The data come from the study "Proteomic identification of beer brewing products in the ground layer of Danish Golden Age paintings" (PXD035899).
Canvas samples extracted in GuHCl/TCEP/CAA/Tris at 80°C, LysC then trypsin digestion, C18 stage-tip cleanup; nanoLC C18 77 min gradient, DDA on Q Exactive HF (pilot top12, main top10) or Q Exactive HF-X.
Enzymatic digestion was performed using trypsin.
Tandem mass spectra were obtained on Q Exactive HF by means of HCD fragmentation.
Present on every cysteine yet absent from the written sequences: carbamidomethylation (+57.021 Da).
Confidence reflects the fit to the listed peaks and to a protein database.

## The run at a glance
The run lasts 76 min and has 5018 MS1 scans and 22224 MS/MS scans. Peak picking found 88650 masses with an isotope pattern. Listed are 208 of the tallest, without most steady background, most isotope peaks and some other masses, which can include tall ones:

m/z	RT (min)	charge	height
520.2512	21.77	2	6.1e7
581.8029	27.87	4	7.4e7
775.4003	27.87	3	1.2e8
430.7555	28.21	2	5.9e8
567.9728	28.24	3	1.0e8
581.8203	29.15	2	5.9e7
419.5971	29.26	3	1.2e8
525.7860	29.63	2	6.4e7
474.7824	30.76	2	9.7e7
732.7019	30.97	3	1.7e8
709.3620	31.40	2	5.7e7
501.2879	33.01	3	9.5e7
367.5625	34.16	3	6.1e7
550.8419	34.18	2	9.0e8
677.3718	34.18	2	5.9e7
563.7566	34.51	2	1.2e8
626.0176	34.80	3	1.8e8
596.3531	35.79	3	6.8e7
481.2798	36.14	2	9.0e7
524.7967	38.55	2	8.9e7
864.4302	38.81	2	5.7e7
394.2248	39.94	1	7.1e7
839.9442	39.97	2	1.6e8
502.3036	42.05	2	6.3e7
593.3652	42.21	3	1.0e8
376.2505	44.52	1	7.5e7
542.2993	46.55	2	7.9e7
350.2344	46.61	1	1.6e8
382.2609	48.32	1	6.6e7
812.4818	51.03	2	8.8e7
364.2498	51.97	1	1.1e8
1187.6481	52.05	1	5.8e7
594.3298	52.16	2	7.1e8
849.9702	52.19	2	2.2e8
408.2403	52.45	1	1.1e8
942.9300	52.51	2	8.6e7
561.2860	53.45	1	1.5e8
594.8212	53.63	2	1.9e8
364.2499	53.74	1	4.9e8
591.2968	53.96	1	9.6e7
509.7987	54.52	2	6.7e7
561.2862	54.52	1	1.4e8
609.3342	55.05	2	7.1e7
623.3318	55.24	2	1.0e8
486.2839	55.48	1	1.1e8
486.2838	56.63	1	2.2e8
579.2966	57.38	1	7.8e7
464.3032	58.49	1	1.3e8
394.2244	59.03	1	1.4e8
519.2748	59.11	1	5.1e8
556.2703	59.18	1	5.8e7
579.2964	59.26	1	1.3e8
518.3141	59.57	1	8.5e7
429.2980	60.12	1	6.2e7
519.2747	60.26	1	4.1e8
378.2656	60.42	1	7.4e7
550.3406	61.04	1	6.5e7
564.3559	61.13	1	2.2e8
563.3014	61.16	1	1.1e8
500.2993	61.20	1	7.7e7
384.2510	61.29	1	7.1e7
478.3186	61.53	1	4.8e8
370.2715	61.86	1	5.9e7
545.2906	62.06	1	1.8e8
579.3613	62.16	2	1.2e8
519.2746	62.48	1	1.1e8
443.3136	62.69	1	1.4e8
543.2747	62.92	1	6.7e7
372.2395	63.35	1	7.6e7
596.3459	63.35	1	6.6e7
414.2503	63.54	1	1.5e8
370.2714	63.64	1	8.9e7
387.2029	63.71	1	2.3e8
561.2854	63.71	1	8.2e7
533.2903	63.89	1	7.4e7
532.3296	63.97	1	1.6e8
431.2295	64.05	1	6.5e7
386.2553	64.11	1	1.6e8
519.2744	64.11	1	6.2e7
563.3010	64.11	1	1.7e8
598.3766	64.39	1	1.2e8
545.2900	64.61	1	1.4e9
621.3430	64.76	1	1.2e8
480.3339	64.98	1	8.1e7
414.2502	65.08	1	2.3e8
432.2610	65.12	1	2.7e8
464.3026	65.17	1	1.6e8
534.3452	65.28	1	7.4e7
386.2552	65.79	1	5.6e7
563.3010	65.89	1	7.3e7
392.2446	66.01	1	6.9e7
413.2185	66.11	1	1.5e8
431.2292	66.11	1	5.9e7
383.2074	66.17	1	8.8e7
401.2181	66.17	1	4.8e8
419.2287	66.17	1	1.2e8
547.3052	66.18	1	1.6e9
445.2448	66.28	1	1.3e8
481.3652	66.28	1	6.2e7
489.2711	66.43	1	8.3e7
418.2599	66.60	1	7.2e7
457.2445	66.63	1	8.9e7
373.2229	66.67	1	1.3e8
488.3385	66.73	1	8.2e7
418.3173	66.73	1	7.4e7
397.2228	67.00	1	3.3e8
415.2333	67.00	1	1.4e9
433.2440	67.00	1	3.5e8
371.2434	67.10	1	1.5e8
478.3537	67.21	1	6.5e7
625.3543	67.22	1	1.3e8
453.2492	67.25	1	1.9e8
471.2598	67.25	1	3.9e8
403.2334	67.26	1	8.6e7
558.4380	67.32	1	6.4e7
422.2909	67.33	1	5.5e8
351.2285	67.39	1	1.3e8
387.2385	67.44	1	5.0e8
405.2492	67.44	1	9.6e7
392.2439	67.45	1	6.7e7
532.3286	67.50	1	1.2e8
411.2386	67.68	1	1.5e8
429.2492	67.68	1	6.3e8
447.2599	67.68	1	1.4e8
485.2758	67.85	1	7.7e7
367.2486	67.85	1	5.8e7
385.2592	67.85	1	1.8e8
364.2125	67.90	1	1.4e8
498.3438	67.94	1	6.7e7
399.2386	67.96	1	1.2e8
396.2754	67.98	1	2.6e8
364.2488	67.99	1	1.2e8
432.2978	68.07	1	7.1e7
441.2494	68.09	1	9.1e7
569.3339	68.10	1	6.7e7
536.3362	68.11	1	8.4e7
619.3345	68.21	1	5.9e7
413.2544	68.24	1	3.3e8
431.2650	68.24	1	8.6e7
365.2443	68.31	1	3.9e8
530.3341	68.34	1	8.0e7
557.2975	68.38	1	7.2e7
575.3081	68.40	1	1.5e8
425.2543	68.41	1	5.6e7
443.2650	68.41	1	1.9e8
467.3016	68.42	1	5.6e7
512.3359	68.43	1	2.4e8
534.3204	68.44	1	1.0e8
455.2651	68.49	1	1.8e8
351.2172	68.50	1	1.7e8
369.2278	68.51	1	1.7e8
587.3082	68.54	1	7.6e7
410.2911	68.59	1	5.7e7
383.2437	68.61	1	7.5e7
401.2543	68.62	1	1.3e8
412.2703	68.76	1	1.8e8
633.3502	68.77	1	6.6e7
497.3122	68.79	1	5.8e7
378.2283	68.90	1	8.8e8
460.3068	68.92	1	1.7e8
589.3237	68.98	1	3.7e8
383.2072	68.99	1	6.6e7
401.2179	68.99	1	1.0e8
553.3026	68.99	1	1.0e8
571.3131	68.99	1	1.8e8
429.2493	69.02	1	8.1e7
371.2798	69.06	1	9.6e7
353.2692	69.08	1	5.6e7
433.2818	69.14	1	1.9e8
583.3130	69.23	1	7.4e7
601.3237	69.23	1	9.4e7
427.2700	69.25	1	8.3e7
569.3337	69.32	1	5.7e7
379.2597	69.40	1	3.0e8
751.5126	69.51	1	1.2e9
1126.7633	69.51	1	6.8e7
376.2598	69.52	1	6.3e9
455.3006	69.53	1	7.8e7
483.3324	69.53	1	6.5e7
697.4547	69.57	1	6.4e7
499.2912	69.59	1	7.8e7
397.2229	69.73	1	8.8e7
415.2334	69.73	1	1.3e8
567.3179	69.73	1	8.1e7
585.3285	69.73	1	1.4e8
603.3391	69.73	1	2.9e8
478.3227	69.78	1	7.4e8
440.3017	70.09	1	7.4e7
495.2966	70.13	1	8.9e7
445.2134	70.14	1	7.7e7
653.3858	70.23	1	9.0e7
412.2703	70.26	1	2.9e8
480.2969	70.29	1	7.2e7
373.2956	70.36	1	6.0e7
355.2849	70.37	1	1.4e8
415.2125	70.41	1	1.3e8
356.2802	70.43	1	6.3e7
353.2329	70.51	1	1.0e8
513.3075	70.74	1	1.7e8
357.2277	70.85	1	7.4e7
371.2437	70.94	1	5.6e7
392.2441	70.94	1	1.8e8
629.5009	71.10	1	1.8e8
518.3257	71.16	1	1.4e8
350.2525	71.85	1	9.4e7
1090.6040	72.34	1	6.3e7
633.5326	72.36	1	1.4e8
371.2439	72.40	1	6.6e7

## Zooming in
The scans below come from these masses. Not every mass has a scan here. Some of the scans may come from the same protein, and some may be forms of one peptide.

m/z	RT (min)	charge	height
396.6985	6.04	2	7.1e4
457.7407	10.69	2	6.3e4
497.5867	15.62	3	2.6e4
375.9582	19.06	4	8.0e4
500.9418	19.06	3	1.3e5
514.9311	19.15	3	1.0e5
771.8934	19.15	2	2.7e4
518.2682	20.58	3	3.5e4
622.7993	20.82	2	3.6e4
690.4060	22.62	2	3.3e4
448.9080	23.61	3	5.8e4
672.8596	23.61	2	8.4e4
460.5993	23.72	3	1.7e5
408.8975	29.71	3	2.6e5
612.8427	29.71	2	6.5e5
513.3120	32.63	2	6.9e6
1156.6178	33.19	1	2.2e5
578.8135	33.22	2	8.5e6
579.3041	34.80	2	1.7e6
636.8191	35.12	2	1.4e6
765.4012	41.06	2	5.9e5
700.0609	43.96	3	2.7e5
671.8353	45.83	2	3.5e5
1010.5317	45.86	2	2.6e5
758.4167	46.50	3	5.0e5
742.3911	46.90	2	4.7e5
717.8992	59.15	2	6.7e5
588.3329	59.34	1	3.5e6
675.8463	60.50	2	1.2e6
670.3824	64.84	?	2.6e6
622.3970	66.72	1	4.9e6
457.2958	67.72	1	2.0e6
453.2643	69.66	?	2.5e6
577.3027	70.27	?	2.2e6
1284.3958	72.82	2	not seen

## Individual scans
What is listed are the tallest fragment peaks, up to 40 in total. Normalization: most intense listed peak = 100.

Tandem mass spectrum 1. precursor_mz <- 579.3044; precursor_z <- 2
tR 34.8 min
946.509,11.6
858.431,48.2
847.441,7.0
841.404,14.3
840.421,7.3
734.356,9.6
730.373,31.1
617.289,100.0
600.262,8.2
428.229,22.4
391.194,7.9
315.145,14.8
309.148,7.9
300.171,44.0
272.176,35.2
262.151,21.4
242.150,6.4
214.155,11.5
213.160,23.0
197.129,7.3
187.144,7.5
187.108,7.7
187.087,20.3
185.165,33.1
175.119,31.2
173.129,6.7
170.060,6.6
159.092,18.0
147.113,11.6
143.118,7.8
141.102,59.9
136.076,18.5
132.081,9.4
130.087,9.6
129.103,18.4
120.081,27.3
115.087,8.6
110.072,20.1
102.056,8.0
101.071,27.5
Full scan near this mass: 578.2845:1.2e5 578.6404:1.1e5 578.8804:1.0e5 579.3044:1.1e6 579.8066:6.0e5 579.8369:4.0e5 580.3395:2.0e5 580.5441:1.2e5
Candidates: {"LWQIPEQ[+0.9840]SR": "99%"}
Protein: Alpha/beta-gliadin clone PW1215 (P04726, Triticum aestivum)
Assignments:
| m/z | ion |
|---|---|
| 175.12 | y1 |
| 262.15 | y2 |
| 391.19 | y3 |
| 617.29 | y5 |
| 309.15 | y5²⁺ |
| 730.37 | y6 |
| 858.43 | y7 |
| 300.17 | b2 |
| 428.23 | b3 |
| 600.26 | y5-NH3 |
| 840.42 | y7-H2O |
| 841.40 | y7-NH3 |
| 272.18 | a2 |
| 214.16 | internal QI-CO |
| 242.15 | internal QI |
| 315.15 | internal WQ |
| 101.07 | Q immonium |
| 102.06 | E immonium |
| 159.09 | W immonium |

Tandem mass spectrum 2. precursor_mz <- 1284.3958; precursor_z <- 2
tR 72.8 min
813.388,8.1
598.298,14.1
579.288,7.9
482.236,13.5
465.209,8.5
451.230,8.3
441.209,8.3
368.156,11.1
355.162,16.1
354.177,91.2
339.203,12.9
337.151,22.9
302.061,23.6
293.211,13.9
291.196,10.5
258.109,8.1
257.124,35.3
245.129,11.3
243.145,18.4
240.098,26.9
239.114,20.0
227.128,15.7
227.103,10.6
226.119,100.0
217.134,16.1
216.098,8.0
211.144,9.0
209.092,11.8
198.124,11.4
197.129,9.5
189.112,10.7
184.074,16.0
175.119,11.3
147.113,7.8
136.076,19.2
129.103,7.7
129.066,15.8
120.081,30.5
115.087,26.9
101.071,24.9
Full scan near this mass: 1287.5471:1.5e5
Candidates: not identified

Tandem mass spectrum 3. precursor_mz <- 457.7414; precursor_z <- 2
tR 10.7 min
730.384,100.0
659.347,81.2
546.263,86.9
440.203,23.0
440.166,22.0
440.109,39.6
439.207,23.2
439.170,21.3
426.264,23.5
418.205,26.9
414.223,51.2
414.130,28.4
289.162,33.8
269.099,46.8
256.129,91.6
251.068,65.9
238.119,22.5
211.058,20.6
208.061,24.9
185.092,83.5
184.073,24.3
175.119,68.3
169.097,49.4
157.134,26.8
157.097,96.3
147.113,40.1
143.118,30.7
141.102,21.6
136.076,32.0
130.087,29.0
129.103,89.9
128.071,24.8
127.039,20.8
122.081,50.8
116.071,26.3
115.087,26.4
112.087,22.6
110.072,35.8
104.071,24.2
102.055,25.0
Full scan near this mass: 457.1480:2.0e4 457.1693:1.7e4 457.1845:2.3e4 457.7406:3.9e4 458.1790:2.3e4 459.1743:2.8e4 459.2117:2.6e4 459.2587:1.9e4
Candidates: {"SPAIQENR": "99%"}
Protein: Aspartate aminotransferase (CFC21_036329, A0A9R1F7L7, Triticum aestivum)
Assignments:
| m/z | ion |
|---|---|
| 175.12 | y1 |
| 289.16 | y2 |
| 418.21 | y3 |
| 546.26 | y4 |
| 659.35 | y5 |
| 730.38 | y6 |
| 414.22 | y7²⁺ |
| 185.09 | b2 |
| 256.13 | b3 |
| 238.12 | b3-H2O |
| 157.10 | a2 |
| 141.10 | internal PA-CO |
| 169.10 | internal PA |
| 102.06 | E immonium |
| 112.09 | R-NH3 immonium |

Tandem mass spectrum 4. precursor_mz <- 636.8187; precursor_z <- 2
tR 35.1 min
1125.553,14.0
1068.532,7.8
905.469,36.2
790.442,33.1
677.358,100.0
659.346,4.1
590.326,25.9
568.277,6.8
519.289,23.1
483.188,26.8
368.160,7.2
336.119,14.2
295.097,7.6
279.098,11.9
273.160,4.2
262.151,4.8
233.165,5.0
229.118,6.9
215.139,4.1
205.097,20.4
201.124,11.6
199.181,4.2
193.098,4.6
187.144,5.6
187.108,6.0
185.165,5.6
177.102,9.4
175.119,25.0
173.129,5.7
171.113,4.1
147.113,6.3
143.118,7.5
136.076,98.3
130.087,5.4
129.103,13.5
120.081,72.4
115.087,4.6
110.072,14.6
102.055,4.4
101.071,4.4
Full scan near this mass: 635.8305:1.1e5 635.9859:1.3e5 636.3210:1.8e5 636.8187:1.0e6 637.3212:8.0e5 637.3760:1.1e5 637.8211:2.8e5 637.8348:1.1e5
Candidates: {"FGYDISAGSISR": "99%"}
Protein: Non-selective voltage-gated ion channel 1 (POR1, P04840, Saccharomyces cerevisiae)
Assignments:
| m/z | ion |
|---|---|
| 175.12 | y1 |
| 262.15 | y2 |
| 519.29 | y5 |
| 590.33 | y6 |
| 677.36 | y7 |
| 790.44 | y8 |
| 905.47 | y9 |
| 1068.53 | y10 |
| 1125.55 | y11 |
| 205.10 | b2 |
| 368.16 | b3 |
| 483.19 | b4 |
| 659.35 | y7-H2O |
| 177.10 | a2 |
| 173.13 | internal IS-CO |
| 201.12 | internal IS |
| 229.12 | internal DI |
| 279.10 | internal YD |
| 336.12 | internal GYD |
| 120.08 | F immonium |
| 136.08 | Y immonium |

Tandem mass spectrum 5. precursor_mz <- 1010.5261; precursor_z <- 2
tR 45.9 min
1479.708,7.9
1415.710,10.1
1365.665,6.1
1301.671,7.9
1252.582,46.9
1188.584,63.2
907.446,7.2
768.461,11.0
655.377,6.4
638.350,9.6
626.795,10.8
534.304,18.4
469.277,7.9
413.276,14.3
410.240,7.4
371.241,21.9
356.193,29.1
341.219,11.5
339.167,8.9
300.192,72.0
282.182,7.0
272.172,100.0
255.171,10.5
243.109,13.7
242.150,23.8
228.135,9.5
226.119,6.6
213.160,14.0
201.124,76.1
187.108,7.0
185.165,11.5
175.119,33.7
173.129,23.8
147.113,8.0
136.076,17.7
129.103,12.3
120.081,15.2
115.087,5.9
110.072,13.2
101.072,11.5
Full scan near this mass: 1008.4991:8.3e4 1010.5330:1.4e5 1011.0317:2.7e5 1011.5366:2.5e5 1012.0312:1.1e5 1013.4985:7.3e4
Candidates: {"SLVLQNLPTM[+15.9949]CNVYVPR": "99%"}
Protein: 75k gamma secalin (sec2, E5KZQ7, Triticum aestivum)
Assignments:
| m/z | ion |
|---|---|
| 175.12 | y1 |
| 272.17 | y2 |
| 371.24 | y3 |
| 534.30 | y4 |
| 907.45 | y7 |
| 1252.58 | y10 |
| 626.80 | y10²⁺ |
| 1365.67 | y11 |
| 1479.71 | y12 |
| 201.12 | b2 |
| 300.19 | b3 |
| 413.28 | b4 |
| 655.38 | b6 |
| 768.46 | b7 |
| 1188.58 | y10-CH4SO |
| 1301.67 | y11-CH4SO |
| 1415.71 | y12-CH4SO |
| 282.18 | b3-H2O |
| 638.35 | b6-NH3 |
| 173.13 | a2 |
| 185.17 | internal LV-CO |
| 213.16 | internal LV |
| 228.14 | internal NL |
| 242.15 | internal LQ |
| 243.11 | internal QN |
| 341.22 | internal VLQ |
| 356.19 | internal LQN |
| 469.28 | internal LQNL |
| 101.07 | Q immonium |
| 136.08 | Y immonium |

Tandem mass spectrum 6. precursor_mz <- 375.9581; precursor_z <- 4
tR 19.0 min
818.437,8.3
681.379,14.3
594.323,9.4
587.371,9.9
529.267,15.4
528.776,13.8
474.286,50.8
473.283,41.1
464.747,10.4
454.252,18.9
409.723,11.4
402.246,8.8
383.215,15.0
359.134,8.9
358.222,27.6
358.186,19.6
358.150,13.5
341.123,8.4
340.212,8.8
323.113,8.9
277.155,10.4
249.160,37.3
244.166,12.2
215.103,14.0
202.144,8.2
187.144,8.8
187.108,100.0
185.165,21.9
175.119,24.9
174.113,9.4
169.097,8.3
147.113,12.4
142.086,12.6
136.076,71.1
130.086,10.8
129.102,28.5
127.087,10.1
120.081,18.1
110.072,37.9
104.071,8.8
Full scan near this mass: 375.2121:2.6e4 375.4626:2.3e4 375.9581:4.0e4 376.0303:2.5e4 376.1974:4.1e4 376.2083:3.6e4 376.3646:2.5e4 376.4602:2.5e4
Candidates: {"DVVLQQHNIAHAR": "99%"}
Protein: Alpha/beta-gliadin clone PW1215 (P04726, Triticum aestivum)
Assignments:
| m/z | ion |
|---|---|
| 175.12 | y1 |
| 383.22 | y3 |
| 454.25 | y4 |
| 681.38 | y6 |
| 818.44 | y7 |
| 409.72 | y7²⁺ |
| 594.32 | y10²⁺ |
| 215.10 | b2 |
| 529.27 | y9-NH3²⁺ |
| 187.11 | a2 |
| 110.07 | H immonium |

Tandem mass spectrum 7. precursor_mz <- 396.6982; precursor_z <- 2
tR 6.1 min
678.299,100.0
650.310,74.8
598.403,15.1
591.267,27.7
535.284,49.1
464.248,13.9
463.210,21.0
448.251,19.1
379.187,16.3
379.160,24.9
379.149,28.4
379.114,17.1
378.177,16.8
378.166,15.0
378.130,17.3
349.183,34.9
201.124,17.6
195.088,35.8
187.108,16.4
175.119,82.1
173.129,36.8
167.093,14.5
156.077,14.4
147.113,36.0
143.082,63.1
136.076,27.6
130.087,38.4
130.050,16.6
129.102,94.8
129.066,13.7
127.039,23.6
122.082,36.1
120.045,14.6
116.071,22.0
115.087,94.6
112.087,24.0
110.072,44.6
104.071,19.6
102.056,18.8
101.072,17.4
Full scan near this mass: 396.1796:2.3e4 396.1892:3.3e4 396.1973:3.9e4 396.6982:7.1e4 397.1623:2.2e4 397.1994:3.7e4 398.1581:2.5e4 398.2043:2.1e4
Candidates: {"AADSVSSR": "99%"}
Protein: Fatty acid synthase subunit beta (FAS1, P07149, Saccharomyces cerevisiae)
Assignments:
| m/z | ion |
|---|---|
| 175.12 | y1 |
| 349.18 | y3 |
| 448.25 | y4 |
| 535.28 | y5 |
| 650.31 | y6 |
| 143.08 | b2 |
| 115.09 | a2 |
| 112.09 | R-NH3 immonium |

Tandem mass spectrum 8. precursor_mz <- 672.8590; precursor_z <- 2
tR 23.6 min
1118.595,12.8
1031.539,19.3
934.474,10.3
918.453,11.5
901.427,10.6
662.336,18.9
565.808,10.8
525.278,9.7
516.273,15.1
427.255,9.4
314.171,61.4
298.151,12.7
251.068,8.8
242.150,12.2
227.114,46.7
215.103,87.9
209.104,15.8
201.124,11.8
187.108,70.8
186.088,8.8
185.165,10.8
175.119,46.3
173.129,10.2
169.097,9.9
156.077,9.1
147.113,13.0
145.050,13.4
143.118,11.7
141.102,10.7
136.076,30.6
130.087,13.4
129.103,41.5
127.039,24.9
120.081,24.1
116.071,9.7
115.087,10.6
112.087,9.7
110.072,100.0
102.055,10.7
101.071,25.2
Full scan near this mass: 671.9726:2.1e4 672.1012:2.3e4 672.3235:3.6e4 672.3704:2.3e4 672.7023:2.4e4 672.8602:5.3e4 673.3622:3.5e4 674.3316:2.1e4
Compared with scan 6, the neutral mass is about 156.10 Da lighter. Shared peaks include scan 6's b2. Moved by the same mass, divided by the ion's charge: scan 6's y3 to 227.11 (y2 here), y4 to 298.15 (y3 here), y6 to 525.28 (y5 here), y7 to 662.34 (y6 here), y10²⁺ to 516.27 (y9²⁺ here).
Candidates: {"DVVLQQHNIAHA": "99%"}
Protein: Alpha/beta-gliadin clone PW1215 (P04726, Triticum aestivum)
Assignments:
| m/z | ion |
|---|---|
| 227.11 | y2 |
| 298.15 | y3 |
| 525.28 | y5 |
| 662.34 | y6 |
| 918.45 | y8 |
| 1031.54 | y9 |
| 516.27 | y9²⁺ |
| 565.81 | y10²⁺ |
| 215.10 | b2 |
| 314.17 | b3 |
| 427.26 | b4 |
| 934.47 | b8 |
| 1118.60 | b10 |
| 209.10 | y2-H2O |
| 901.43 | y8-NH3 |
| 187.11 | a2 |
| 242.15 | internal LQ |
| 101.07 | Q immonium |
| 110.07 | H immonium |

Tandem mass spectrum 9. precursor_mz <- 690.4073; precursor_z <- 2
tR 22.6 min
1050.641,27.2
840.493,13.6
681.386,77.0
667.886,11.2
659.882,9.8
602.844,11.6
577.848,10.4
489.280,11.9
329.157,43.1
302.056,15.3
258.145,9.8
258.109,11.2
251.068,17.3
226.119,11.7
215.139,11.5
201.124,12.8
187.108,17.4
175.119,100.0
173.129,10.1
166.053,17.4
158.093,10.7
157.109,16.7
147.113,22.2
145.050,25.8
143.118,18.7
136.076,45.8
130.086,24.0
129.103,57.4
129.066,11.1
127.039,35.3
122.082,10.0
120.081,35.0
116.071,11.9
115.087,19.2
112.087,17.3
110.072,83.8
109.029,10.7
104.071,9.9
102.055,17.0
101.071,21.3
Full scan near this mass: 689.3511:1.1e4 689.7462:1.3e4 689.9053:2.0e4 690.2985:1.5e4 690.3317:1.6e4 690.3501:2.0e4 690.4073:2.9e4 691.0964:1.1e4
Candidates: {"RGDTVVVLHVQR isolated at M+1": "45%"}
Protein: UspA domain-containing protein (LOC123170434, A0A1D6RE03, Triticum aestivum), if the peptide is right
Assignments:
| m/z | ion |
|---|---|
| 175.12 | y1 |
| 1050.64 | y9 |
| 329.16 | b3 |
| 840.49 | b8 |
| 489.28 | b9²⁺ |
| 602.84 | b11²⁺ |
| 157.11 | y1-H2O |
| 158.09 | y1-NH3 |
| 681.39 | p-NH3²⁺ |
| 101.07 | Q immonium |
| 110.07 | H immonium |
| 112.09 | R-NH3 immonium |

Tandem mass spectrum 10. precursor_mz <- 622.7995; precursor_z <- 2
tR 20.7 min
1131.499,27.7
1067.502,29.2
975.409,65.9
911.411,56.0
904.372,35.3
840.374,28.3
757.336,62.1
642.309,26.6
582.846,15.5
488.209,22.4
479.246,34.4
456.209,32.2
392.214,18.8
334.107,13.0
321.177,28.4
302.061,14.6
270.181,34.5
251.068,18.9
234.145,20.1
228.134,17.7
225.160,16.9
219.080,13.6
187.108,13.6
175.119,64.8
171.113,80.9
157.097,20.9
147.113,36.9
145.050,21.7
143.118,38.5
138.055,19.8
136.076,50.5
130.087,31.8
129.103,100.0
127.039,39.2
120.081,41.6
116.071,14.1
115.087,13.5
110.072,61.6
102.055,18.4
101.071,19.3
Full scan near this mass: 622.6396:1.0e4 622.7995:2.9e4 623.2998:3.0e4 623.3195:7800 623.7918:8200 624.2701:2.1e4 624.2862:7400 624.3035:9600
Candidates: {"IGVAM[+15.9949]DYSASSK": "99%"}
Protein: UspA domain-containing protein (LOC123170434, A0A1D6RE03, Triticum aestivum)
Assignments:
| m/z | ion |
|---|---|
| 147.11 | y1 |
| 234.15 | y2 |
| 321.18 | y3 |
| 392.21 | y4 |
| 479.25 | y5 |
| 642.31 | y6 |
| 757.34 | y7 |
| 904.37 | y8 |
| 975.41 | y9 |
| 488.21 | y9²⁺ |
| 1131.50 | y11 |
| 171.11 | b2 |
| 270.18 | b3 |
| 129.10 | y1-H2O |
| 130.09 | y1-NH3 |
| 840.37 | y8-CH4SO |
| 911.41 | y9-CH4SO |
| 456.21 | y9-CH4SO²⁺ |
| 1067.50 | y11-CH4SO |
| 143.12 | a2 |
| 157.10 | internal GV |
| 219.08 | internal AM[+15.9949] |
| 228.13 | internal GVA |
| 334.11 | internal AM[+15.9949]D |
| 136.08 | Y immonium |

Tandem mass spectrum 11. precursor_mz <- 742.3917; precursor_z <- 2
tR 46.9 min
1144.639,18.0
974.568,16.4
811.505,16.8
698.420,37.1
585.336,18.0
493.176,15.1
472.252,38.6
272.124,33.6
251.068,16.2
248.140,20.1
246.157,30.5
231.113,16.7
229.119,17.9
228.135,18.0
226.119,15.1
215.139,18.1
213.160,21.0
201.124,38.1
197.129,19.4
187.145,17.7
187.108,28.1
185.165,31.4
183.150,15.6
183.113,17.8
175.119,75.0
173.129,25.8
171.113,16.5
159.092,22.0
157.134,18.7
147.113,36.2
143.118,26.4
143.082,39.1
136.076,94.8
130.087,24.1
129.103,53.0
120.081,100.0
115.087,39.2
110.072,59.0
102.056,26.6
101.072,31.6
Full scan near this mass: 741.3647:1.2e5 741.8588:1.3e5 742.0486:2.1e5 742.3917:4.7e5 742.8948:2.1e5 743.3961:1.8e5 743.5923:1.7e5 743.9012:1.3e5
Candidates: {"QFSM[+15.9949]YILLPEAR": "95%", "QFSM[+15.9949]YLLLPEAR": "5%"}
Protein: Serpin domain-containing protein (LOC123105269, A0A3B6KQL2, Triticum aestivum)
Assignments under the best match:
| m/z | ion |
|---|---|
| 175.12 | y1 |
| 246.16 | y2 |
| 472.25 | y4 |
| 585.34 | y5 |
| 698.42 | y6 |
| 811.51 | y7 |
| 974.57 | y8 |
| 1144.64 | y10-CH4SO |
| 493.18 | b4-NH3 |
| 101.07 | a1 |
| 248.14 | a2 |
| 102.06 | E immonium |
| 120.08 | F immonium |
| 136.08 | Y immonium |

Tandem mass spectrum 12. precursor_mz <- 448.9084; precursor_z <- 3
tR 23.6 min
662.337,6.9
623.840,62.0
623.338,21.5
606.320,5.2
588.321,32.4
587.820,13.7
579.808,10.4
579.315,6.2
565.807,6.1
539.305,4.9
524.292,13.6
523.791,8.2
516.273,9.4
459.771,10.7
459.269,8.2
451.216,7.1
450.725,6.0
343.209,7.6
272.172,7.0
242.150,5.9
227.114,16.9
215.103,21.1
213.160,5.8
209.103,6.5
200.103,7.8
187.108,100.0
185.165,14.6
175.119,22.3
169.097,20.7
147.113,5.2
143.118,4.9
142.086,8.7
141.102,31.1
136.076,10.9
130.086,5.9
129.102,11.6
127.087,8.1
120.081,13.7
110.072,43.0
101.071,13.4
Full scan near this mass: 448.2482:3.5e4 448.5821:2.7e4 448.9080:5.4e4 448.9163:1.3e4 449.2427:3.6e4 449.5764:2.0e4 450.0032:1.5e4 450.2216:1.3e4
Same neutral mass as scan 8, at another charge and at about the same time. Shared peaks include scan 8's b2, y2, y6, y9²⁺ and y10²⁺.
Candidates: {"DVVLQQHNIAHA": "85%"}
Protein: Alpha/beta-gliadin clone PW1215 (P04726, Triticum aestivum)
Assignments:
| m/z | ion |
|---|---|
| 227.11 | y2 |
| 662.34 | y6 |
| 516.27 | y9²⁺ |
| 565.81 | y10²⁺ |
| 215.10 | b2 |
| 209.10 | y2-H2O |
| 451.22 | y8-NH3²⁺ |
| 187.11 | a2 |
| 101.07 | Q immonium |
| 110.07 | H immonium |

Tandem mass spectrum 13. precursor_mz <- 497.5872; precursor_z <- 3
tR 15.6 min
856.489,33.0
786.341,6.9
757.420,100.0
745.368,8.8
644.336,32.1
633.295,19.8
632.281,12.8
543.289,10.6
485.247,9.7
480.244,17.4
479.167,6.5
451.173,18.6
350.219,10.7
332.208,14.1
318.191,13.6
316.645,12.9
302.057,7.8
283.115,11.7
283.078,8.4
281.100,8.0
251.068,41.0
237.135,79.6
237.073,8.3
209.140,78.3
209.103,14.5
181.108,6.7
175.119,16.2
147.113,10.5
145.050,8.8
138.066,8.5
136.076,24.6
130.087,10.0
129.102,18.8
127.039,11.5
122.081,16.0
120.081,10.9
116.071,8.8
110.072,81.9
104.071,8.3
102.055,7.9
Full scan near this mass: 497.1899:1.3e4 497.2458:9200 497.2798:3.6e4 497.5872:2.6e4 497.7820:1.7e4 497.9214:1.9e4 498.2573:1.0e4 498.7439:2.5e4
Candidates: {"RAEQM[+15.9949]LIQNESR": "90%"}
Protein: Aspartate aminotransferase (CFC21_036329, A0A9R1F7L7, Triticum aestivum)
Assignments:
| m/z | ion |
|---|---|
| 175.12 | y1 |
| 633.30 | y5 |
| 485.25 | b4 |
| 632.28 | b5 |
| 316.65 | b5²⁺ |
| 745.37 | b6 |
| 102.06 | E immonium |

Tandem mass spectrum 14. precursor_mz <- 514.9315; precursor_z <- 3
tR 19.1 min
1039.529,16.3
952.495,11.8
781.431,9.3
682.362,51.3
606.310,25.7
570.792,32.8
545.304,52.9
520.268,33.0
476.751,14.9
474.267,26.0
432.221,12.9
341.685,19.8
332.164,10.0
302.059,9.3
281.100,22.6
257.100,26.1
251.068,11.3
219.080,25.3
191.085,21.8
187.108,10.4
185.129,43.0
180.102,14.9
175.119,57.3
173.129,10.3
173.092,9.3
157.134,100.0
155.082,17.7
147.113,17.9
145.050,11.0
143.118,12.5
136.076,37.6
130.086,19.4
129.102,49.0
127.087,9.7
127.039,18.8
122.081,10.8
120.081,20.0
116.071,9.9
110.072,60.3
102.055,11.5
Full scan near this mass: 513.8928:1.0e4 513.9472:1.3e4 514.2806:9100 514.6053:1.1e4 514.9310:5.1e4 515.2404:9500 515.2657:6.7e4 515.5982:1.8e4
Candidates: {"ALM[+15.9949]ATSGNVHAAVER": "99%"}
Protein: DSK2a (LOC123051293, A0A3B5XZQ6, Triticum aestivum)
Assignments:
| m/z | ion |
|---|---|
| 175.12 | y1 |
| 474.27 | y4 |
| 545.30 | y5 |
| 682.36 | y6 |
| 341.69 | y6²⁺ |
| 781.43 | y7 |
| 952.50 | y9 |
| 476.75 | y9²⁺ |
| 1039.53 | y10 |
| 520.27 | y10²⁺ |
| 570.79 | y11²⁺ |
| 606.31 | y12²⁺ |
| 185.13 | b2 |
| 332.16 | b3 |
| 157.13 | a2 |
| 155.08 | internal AT-H2O |
| 173.09 | internal AT |
| 191.09 | internal M[+15.9949]A-CO |
| 219.08 | internal M[+15.9949]A |
| 102.06 | E immonium |
| 110.07 | H immonium |

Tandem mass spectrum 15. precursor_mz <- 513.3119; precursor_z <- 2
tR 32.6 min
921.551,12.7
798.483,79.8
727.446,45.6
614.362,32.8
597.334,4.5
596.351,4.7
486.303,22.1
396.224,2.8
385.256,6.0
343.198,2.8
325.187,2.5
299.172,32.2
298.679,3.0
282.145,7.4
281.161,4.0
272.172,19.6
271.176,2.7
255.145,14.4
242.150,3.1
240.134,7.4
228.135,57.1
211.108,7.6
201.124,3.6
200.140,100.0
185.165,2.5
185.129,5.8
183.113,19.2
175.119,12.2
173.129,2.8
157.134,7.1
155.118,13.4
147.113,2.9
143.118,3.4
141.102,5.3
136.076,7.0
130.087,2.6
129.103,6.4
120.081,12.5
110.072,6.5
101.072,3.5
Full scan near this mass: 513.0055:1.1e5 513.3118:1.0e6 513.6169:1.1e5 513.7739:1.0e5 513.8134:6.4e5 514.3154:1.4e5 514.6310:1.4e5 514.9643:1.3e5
Candidates: {"NLALQTLPR": "99%"}
Protein: Alpha/beta-gliadin clone PW1215 (P04726, Triticum aestivum)
Assignments:
| m/z | ion |
|---|---|
| 175.12 | y1 |
| 272.17 | y2 |
| 385.26 | y3 |
| 486.30 | y4 |
| 614.36 | y5 |
| 727.45 | y6 |
| 798.48 | y7 |
| 228.14 | b2 |
| 299.17 | b3 |
| 255.15 | y2-NH3 |
| 596.35 | y5-H2O |
| 597.33 | y5-NH3 |
| 298.68 | y5-H2O²⁺ |
| 211.11 | b2-NH3 |
| 281.16 | b3-H2O |
| 282.15 | b3-NH3 |
| 200.14 | a2 |
| 271.18 | a3 |
| 157.13 | internal LA-CO |
| 185.13 | internal LA |
| 242.15 | internal LQ |
| 325.19 | internal LQT-H2O |
| 343.20 | internal LQT |
| 101.07 | Q immonium |

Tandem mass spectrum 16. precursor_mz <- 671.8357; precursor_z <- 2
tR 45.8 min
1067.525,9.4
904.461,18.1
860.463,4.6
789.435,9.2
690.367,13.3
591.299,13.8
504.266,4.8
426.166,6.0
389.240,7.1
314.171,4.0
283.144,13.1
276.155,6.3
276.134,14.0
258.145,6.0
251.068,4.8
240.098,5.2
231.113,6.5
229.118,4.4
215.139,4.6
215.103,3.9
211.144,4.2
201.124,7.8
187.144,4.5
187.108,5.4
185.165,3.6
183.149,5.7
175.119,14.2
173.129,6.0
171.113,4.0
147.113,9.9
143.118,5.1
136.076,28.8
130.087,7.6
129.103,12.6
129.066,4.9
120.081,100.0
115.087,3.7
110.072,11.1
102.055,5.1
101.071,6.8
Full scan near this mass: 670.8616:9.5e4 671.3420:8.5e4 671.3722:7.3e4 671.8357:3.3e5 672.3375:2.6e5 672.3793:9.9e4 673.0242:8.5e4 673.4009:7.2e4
Candidates: {"GAFYDVVSDIEK": "99%"}
Protein: Hexokinase-1 (HXK1, P04806, Saccharomyces cerevisiae)
Assignments:
| m/z | ion |
|---|---|
| 147.11 | y1 |
| 276.16 | y2 |
| 389.24 | y3 |
| 504.27 | y4 |
| 591.30 | y5 |
| 690.37 | y6 |
| 789.44 | y7 |
| 904.46 | y8 |
| 129.07 | b2 |
| 276.13 | b3 |
| 129.10 | y1-H2O |
| 130.09 | y1-NH3 |
| 258.15 | y2-H2O |
| 101.07 | a2 |
| 187.11 | internal VS |
| 201.12 | internal DI-CO |
| 215.10 | internal DV |
| 229.12 | internal DI |
| 314.17 | internal DVV |
| 426.17 | internal FYD |
| 102.06 | E immonium |
| 120.08 | F immonium |
| 136.08 | Y immonium |

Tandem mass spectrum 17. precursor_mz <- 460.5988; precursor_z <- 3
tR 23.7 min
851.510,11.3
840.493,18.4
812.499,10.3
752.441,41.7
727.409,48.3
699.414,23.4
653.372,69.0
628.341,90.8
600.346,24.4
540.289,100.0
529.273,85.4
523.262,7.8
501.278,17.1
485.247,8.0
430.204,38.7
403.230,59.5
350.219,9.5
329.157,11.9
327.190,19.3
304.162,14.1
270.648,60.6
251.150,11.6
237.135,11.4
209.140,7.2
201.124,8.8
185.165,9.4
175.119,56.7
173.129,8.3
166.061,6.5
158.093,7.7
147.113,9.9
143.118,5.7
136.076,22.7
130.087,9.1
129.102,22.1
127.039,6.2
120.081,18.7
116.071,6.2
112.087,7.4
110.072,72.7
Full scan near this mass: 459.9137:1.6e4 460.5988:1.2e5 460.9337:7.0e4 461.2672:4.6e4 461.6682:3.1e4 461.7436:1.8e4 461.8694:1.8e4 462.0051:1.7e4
Candidates: {"RGDTVVVLHVQ[+0.9840]R": "99%"}
Protein: UspA domain-containing protein (LOC123170434, A0A1D6RE03, Triticum aestivum)
Assignments:
| m/z | ion |
|---|---|
| 175.12 | y1 |
| 304.16 | y2 |
| 403.23 | y3 |
| 540.29 | y4 |
| 270.65 | y4²⁺ |
| 653.37 | y5 |
| 327.19 | y5²⁺ |
| 752.44 | y6 |
| 851.51 | y7 |
| 329.16 | b3 |
| 430.20 | b4 |
| 529.27 | b5 |
| 628.34 | b6 |
| 727.41 | b7 |
| 840.49 | b8 |
| 158.09 | y1-NH3 |
| 523.26 | y4-NH3 |
| 501.28 | a5 |
| 600.35 | a6 |
| 699.41 | a7 |
| 812.50 | a8 |
| 173.13 | internal TV-CO |
| 201.12 | internal TV |
| 209.14 | internal HV-CO |
| 237.14 | internal HV |
| 251.15 | internal LH |
| 350.22 | internal VLH |
| 110.07 | H immonium |
| 112.09 | R-NH3 immonium |

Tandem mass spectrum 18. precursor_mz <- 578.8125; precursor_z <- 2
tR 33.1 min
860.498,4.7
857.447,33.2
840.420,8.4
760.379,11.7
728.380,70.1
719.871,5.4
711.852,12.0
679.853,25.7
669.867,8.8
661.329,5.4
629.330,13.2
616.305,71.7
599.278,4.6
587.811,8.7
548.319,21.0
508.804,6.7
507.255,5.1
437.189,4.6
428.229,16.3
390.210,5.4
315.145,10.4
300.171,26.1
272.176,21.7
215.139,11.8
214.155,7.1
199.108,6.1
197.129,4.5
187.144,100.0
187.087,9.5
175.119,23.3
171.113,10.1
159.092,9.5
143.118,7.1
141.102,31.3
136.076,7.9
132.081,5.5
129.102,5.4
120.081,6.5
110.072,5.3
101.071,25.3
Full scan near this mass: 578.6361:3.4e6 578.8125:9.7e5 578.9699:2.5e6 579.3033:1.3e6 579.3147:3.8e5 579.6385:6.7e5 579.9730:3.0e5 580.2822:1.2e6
Compared with scan 1, the neutral mass is about 0.98 Da lighter. The peaks in common include that scan's b2, b3 and y1. Moved by the same mass: scan 1's y3 to 390.21, y5 to 616.31, y7 to 857.45.
Candidates: {"LWQIPEQSR": "98%"}
Protein: Alpha/beta-gliadin clone PW1215 (P04726, Triticum aestivum)
Assignments:
| m/z | ion |
|---|---|
| 175.12 | y1 |
| 390.21 | y3 |
| 616.31 | y5 |
| 857.45 | y7 |
| 300.17 | b2 |
| 428.23 | b3 |
| 599.28 | y5-NH3 |
| 840.42 | y7-NH3 |
| 272.18 | a2 |
| 101.07 | Q immonium |
| 159.09 | W immonium |

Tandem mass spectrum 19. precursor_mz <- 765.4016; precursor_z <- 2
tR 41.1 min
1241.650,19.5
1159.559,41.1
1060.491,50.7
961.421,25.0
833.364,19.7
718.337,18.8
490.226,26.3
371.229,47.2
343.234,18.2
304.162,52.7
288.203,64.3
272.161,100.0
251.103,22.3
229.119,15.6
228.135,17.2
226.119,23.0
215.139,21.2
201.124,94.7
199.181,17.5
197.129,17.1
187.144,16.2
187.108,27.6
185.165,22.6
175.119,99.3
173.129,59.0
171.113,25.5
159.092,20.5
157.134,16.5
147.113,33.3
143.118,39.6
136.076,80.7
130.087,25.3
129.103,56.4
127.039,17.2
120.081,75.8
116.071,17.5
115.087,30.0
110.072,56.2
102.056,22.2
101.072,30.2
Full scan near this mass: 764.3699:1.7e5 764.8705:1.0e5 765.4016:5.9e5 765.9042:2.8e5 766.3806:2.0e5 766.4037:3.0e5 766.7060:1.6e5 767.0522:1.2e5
Candidates: {"SLAVVVQDIDADER": "99%"}
Protein: Uncharacterized protein (CFC21_007773, A0A9R1DEQ4, Triticum aestivum)
Assignments:
| m/z | ion |
|---|---|
| 175.12 | y1 |
| 304.16 | y2 |
| 490.23 | y4 |
| 718.34 | y6 |
| 833.36 | y7 |
| 961.42 | y8 |
| 1060.49 | y9 |
| 1159.56 | y10 |
| 201.12 | b2 |
| 272.16 | b3 |
| 371.23 | b4 |
| 173.13 | a2 |
| 343.23 | a4 |
| 143.12 | internal AV-CO |
| 171.11 | internal AV |
| 228.14 | internal VQ |
| 229.12 | internal DI |
| 101.07 | Q immonium |
| 102.06 | E immonium |

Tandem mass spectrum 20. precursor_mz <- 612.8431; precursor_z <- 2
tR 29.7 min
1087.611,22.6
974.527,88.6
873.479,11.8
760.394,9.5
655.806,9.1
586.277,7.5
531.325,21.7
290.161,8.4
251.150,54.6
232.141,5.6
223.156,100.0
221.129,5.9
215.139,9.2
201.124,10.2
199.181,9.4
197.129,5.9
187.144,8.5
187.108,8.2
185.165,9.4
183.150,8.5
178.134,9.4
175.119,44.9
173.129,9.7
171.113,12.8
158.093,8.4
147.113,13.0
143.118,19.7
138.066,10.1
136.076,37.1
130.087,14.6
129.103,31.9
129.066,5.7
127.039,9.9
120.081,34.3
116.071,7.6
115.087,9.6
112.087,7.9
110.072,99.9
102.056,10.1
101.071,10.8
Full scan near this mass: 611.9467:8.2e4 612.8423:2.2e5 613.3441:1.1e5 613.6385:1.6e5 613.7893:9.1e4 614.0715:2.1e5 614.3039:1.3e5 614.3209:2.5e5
Candidates: {"HITINDLSVGR": "99%"}
Protein: Peroxiredoxin TSA2 (TSA2, Q04120, Saccharomyces cerevisiae)
Assignments:
| m/z | ion |
|---|---|
| 175.12 | y1 |
| 232.14 | y2 |
| 531.33 | y5 |
| 760.39 | y7 |
| 873.48 | y8 |
| 974.53 | y9 |
| 1087.61 | y10 |
| 251.15 | b2 |
| 158.09 | y1-NH3 |
| 223.16 | a2 |
| 173.13 | internal LS-CO |
| 187.11 | internal SV |
| 187.14 | internal IT-CO |
| 197.13 | internal IT-H2O |
| 201.12 | internal LS |
| 215.14 | internal IT |
| 110.07 | H immonium |
| 112.09 | R-NH3 immonium |

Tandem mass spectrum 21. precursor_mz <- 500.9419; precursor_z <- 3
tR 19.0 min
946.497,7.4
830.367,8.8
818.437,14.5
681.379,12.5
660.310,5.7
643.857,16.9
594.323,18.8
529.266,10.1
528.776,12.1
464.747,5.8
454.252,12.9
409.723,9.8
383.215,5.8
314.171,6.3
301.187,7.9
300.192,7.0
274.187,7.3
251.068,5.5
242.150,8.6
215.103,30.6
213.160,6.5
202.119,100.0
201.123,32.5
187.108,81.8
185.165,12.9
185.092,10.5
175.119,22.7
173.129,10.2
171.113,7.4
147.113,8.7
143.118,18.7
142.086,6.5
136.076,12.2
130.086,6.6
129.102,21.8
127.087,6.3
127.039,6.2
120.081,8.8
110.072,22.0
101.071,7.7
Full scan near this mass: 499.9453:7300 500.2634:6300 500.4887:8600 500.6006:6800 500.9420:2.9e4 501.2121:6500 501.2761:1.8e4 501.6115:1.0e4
The same neutral mass as scan 6, at another charge and at about the same time. Recurring here: scan 6's b2, y1, y3, y4, y6, y7, y7²⁺ and y10²⁺.
Candidates: {"DVVLQQHNIAHAR": "99%"}
Protein: Alpha/beta-gliadin clone PW1215 (P04726, Triticum aestivum)
Assignments:
| m/z | ion |
|---|---|
| 175.12 | y1 |
| 383.22 | y3 |
| 454.25 | y4 |
| 681.38 | y6 |
| 818.44 | y7 |
| 409.72 | y7²⁺ |
| 946.50 | y8 |
| 594.32 | y10²⁺ |
| 643.86 | y11²⁺ |
| 215.10 | b2 |
| 314.17 | b3 |
| 529.27 | y9-NH3²⁺ |
| 187.11 | a2 |
| 185.17 | internal VL-CO |
| 213.16 | internal VL |
| 242.15 | internal LQ |
| 101.07 | Q immonium |
| 110.07 | H immonium |

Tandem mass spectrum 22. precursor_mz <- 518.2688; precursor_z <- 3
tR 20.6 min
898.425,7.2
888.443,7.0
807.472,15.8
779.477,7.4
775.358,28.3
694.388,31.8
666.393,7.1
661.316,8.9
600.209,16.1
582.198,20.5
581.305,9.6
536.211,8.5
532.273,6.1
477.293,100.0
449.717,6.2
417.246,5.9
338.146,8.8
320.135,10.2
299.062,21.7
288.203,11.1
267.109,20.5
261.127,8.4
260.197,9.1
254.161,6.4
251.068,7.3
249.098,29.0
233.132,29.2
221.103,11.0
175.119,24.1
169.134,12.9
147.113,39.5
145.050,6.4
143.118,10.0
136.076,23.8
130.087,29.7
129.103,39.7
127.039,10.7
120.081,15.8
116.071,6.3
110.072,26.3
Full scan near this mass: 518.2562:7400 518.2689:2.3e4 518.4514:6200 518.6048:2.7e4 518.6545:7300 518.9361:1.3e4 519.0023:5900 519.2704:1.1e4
Candidates: {"EHAM[+15.9949]DPRPETLIK": "90%"}
Protein: Uncharacterized protein (LOC123087893, A0A3B5YTY7, Triticum aestivum)
Assignments:
| m/z | ion |
|---|---|
| 147.11 | y1 |
| 260.20 | y2 |
| 477.29 | y8²⁺ |
| 267.11 | b2 |
| 338.15 | b3 |
| 600.21 | b5 |
| 129.10 | y1-H2O |
| 130.09 | y1-NH3 |
| 249.10 | b2-H2O |
| 320.14 | b3-H2O |
| 536.21 | b5-CH4SO |
| 582.20 | b5-H2O |
| 254.16 | internal PR |
| 581.31 | internal PRPET |
| 694.39 | internal PRPETL |
| 110.07 | H immonium |

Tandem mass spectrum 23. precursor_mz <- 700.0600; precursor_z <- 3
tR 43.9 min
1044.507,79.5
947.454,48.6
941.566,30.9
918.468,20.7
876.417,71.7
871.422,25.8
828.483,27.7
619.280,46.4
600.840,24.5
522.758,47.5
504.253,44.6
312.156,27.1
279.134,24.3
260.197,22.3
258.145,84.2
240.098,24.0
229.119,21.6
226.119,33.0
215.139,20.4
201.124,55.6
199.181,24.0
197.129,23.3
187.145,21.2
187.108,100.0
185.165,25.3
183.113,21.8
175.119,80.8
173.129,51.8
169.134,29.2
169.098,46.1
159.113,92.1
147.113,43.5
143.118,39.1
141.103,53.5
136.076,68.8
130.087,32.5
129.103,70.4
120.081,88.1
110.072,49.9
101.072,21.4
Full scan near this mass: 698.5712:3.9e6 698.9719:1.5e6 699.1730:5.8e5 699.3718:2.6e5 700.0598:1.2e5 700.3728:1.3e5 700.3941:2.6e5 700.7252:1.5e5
Candidates: {"VTTGLIKDILPAGSIDNNTR": "90%"}
Protein: Serpin domain-containing protein (LOC123105269, A0A3B6KQL2, Triticum aestivum)
Assignments:
| m/z | ion |
|---|---|
| 175.12 | y1 |
| 504.25 | y4 |
| 619.28 | y5 |
| 876.42 | y8 |
| 947.45 | y9 |
| 1044.51 | y10 |
| 522.76 | y10²⁺ |
| 201.12 | b2 |
| 828.48 | b8 |
| 941.57 | b9 |
| 183.11 | b2-H2O |
| 173.13 | a2 |
| 226.12 | internal PAG |
| 258.15 | internal GSI |

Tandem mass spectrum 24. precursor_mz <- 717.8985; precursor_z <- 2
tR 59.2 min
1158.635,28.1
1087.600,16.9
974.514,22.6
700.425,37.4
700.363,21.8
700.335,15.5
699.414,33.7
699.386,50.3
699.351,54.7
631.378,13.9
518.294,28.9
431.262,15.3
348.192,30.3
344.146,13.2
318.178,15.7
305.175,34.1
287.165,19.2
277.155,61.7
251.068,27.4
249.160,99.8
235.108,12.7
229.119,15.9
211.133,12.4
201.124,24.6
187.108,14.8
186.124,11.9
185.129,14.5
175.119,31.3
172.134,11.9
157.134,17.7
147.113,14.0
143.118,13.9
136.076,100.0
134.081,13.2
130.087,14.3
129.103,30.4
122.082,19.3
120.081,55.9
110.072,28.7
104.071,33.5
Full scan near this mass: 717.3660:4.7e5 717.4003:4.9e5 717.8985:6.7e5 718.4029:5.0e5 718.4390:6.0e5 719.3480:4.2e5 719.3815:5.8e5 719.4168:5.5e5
Candidates: {"LYALDDLLSLGNK": "99%"}
Protein: a variant or close relative of Uncharacterized protein (CFC21_007773, A0A9R1DEQ4, Triticum aestivum)
Assignments:
| m/z | ion |
|---|---|
| 147.11 | y1 |
| 318.18 | y3 |
| 431.26 | y4 |
| 518.29 | y5 |
| 631.38 | y6 |
| 974.51 | y9 |
| 1087.60 | y10 |
| 1158.64 | y11 |
| 277.16 | b2 |
| 348.19 | b3 |
| 129.10 | y1-H2O |
| 130.09 | y1-NH3 |
| 249.16 | a2 |
| 157.13 | internal AL-CO |
| 185.13 | internal AL |
| 201.12 | internal LS |
| 229.12 | internal LD |
| 235.11 | internal YA |
| 344.15 | internal LDD |
| 136.08 | Y immonium |

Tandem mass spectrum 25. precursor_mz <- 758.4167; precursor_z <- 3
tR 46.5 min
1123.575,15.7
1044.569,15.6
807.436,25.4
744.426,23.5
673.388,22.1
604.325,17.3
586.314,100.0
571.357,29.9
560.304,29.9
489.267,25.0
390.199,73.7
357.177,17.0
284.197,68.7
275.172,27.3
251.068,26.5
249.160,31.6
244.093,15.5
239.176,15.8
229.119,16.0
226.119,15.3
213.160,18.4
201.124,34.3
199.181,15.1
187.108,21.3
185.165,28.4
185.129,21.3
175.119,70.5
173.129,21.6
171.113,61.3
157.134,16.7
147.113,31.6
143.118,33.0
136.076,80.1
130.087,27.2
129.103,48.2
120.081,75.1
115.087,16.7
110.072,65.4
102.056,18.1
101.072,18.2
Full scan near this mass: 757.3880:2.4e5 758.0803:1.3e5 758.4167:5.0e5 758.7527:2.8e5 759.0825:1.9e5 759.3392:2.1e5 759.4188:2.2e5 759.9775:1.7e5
Candidates: {"DIIDRNPDLAHVLNDPSVLR isolated at M+1": "35%", "AIGVDLLSNPDLVATDPTVSFK isolated at M+1": "15%"}
Protein: DSK2a (LOC123051293, A0A3B5XZQ6, Triticum aestivum), if the peptide is right
Assignments under the best match:
| m/z | ion |
|---|---|
| 175.12 | y1 |
| 571.36 | y5 |
| 229.12 | b2 |
| 1123.58 | b10 |
| 201.12 | a2 |
| 110.07 | H immonium |

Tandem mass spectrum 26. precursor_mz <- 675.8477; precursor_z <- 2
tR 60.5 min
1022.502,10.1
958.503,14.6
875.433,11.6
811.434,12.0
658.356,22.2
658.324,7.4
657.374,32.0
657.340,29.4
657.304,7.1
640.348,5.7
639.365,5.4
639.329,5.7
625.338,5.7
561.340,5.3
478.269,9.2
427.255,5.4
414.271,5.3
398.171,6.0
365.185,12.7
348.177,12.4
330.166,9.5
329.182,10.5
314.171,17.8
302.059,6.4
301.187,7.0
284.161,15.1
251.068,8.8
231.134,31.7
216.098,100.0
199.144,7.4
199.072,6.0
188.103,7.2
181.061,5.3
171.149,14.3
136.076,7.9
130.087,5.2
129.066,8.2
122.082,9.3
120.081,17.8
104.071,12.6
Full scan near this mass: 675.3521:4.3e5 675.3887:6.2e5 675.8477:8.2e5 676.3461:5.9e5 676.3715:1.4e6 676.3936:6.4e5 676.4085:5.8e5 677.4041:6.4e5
Candidates: {"TNIFSYFLM[+15.9949]AK": "99%"}
Protein: Uncharacterized protein (LOC123087893, A0A3B5YTY7, Triticum aestivum)
Assignments:
| m/z | ion |
|---|---|
| 365.19 | y3 |
| 478.27 | y4 |
| 625.34 | y5 |
| 875.43 | y7 |
| 1022.50 | y8 |
| 216.10 | b2 |
| 329.18 | b3 |
| 130.09 | y1-NH3 |
| 414.27 | y4-CH4SO |
| 561.34 | y5-CH4SO |
| 811.43 | y7-CH4SO |
| 958.50 | y8-CH4SO |
| 199.07 | b2-NH3 |
| 188.10 | a2 |
| 301.19 | a3 |
| 398.17 | internal FSY |
| 120.08 | F immonium |
| 136.08 | Y immonium |

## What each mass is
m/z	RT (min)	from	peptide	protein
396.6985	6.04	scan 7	AADSVSSR	FAS1
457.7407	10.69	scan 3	SPAIQENR	Aspartate aminotransferase (A0A9R1F7L7)
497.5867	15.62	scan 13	RAEQM[+15.9949]LIQNESR	Aspartate aminotransferase (A0A9R1F7L7)
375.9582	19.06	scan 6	DVVLQQHNIAHAR	Alpha/beta-gliadin clone PW1215 (P04726)
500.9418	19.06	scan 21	DVVLQQHNIAHAR	Alpha/beta-gliadin clone PW1215 (P04726)
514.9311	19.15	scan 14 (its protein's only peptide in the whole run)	ALM[+15.9949]ATSGNVHAAVER	DSK2a (A0A3B5XZQ6) (rests on one peptide)
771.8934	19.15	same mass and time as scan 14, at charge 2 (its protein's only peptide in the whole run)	ALM[+15.9949]ATSGNVHAAVER	DSK2a (A0A3B5XZQ6) (rests on one peptide)
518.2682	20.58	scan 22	EHAM[+15.9949]DPRPETLIK	Uncharacterized protein (A0A3B5YTY7)
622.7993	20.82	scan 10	IGVAM[+15.9949]DYSASSK	UspA domain-containing protein (A0A1D6RE03)
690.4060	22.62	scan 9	RGDTVVVLHVQR isolated at M+1 (only a guess)	UspA domain-containing protein (A0A1D6RE03), if the peptide is right
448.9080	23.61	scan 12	DVVLQQHNIAHA	Alpha/beta-gliadin clone PW1215 (P04726)
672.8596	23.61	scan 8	DVVLQQHNIAHA	Alpha/beta-gliadin clone PW1215 (P04726)
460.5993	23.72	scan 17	RGDTVVVLHVQ[+0.9840]R	UspA domain-containing protein (A0A1D6RE03)
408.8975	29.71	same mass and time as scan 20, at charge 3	HITINDLSVGR	TSA2
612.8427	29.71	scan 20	HITINDLSVGR	TSA2
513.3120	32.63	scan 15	NLALQTLPR	Alpha/beta-gliadin clone PW1215 (P04726)
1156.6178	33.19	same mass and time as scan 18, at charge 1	LWQIPEQSR	Alpha/beta-gliadin clone PW1215 (P04726)
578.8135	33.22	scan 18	LWQIPEQSR	Alpha/beta-gliadin clone PW1215 (P04726)
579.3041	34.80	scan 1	LWQIPEQ[+0.9840]SR	Alpha/beta-gliadin clone PW1215 (P04726)
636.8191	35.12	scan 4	FGYDISAGSISR	POR1
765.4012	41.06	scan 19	SLAVVVQDIDADER	Uncharacterized protein (A0A9R1DEQ4)
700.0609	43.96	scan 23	VTTGLIKDILPAGSIDNNTR	Serpin domain-containing protein (A0A3B6KQL2)
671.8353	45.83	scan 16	GAFYDVVSDIEK	HXK1
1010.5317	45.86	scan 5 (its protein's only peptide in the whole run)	SLVLQNLPTM[+15.9949]CNVYVPR	sec2 (rests on one peptide)
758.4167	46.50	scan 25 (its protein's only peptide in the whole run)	DIIDRNPDLAHVLNDPSVLR isolated at M+1 (only a guess)	DSK2a (A0A3B5XZQ6), if the peptide is right (rests on one peptide)
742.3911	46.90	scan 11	QFSM[+15.9949]YILLPEAR	Serpin domain-containing protein (A0A3B6KQL2)
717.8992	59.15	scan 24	LYALDDLLSLGNK	a variant or close relative of Uncharacterized protein (A0A9R1DEQ4)
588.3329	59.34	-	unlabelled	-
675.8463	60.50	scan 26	TNIFSYFLM[+15.9949]AK	Uncharacterized protein (A0A3B5YTY7)
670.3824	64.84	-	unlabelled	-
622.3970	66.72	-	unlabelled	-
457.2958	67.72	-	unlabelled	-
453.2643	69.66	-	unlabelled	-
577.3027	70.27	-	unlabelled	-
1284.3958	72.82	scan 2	unlabelled	-

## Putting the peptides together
- Scans 1, 6, 8, 12, 15, 18 and 21: 4 peptides of Alpha/beta-gliadin clone PW1215 (P04726, Triticum aestivum). These scans cover residues 157-169, 189-197 and 265-273 of its 296 residues.
- Scans 3 and 13: 2 peptides of Aspartate aminotransferase (CFC21_036329, A0A9R1F7L7, Triticum aestivum). These scans cover residues 36-47 and 73-80 of its 387 residues.
- Scans 10 and 17: 2 peptides of UspA domain-containing protein (LOC123170434, A0A1D6RE03, Triticum aestivum). These scans cover residues 13-24 and 37-48 of its 166 residues. Scan 9 may belong here too.
- Scans 11 and 23: 2 peptides of Serpin domain-containing protein (LOC123105269, A0A3B6KQL2, Triticum aestivum). These scans cover residues 152-171 and 240-251 of its 398 residues.
- Scans 19 and 24: 2 peptides of Uncharacterized protein (CFC21_007773, A0A9R1DEQ4, Triticum aestivum) or of its close relatives.
- Scans 22 and 26: 2 peptides of Uncharacterized protein (LOC123087893, A0A3B5YTY7, Triticum aestivum). These scans cover residues 73-85 and 212-222 of its 348 residues.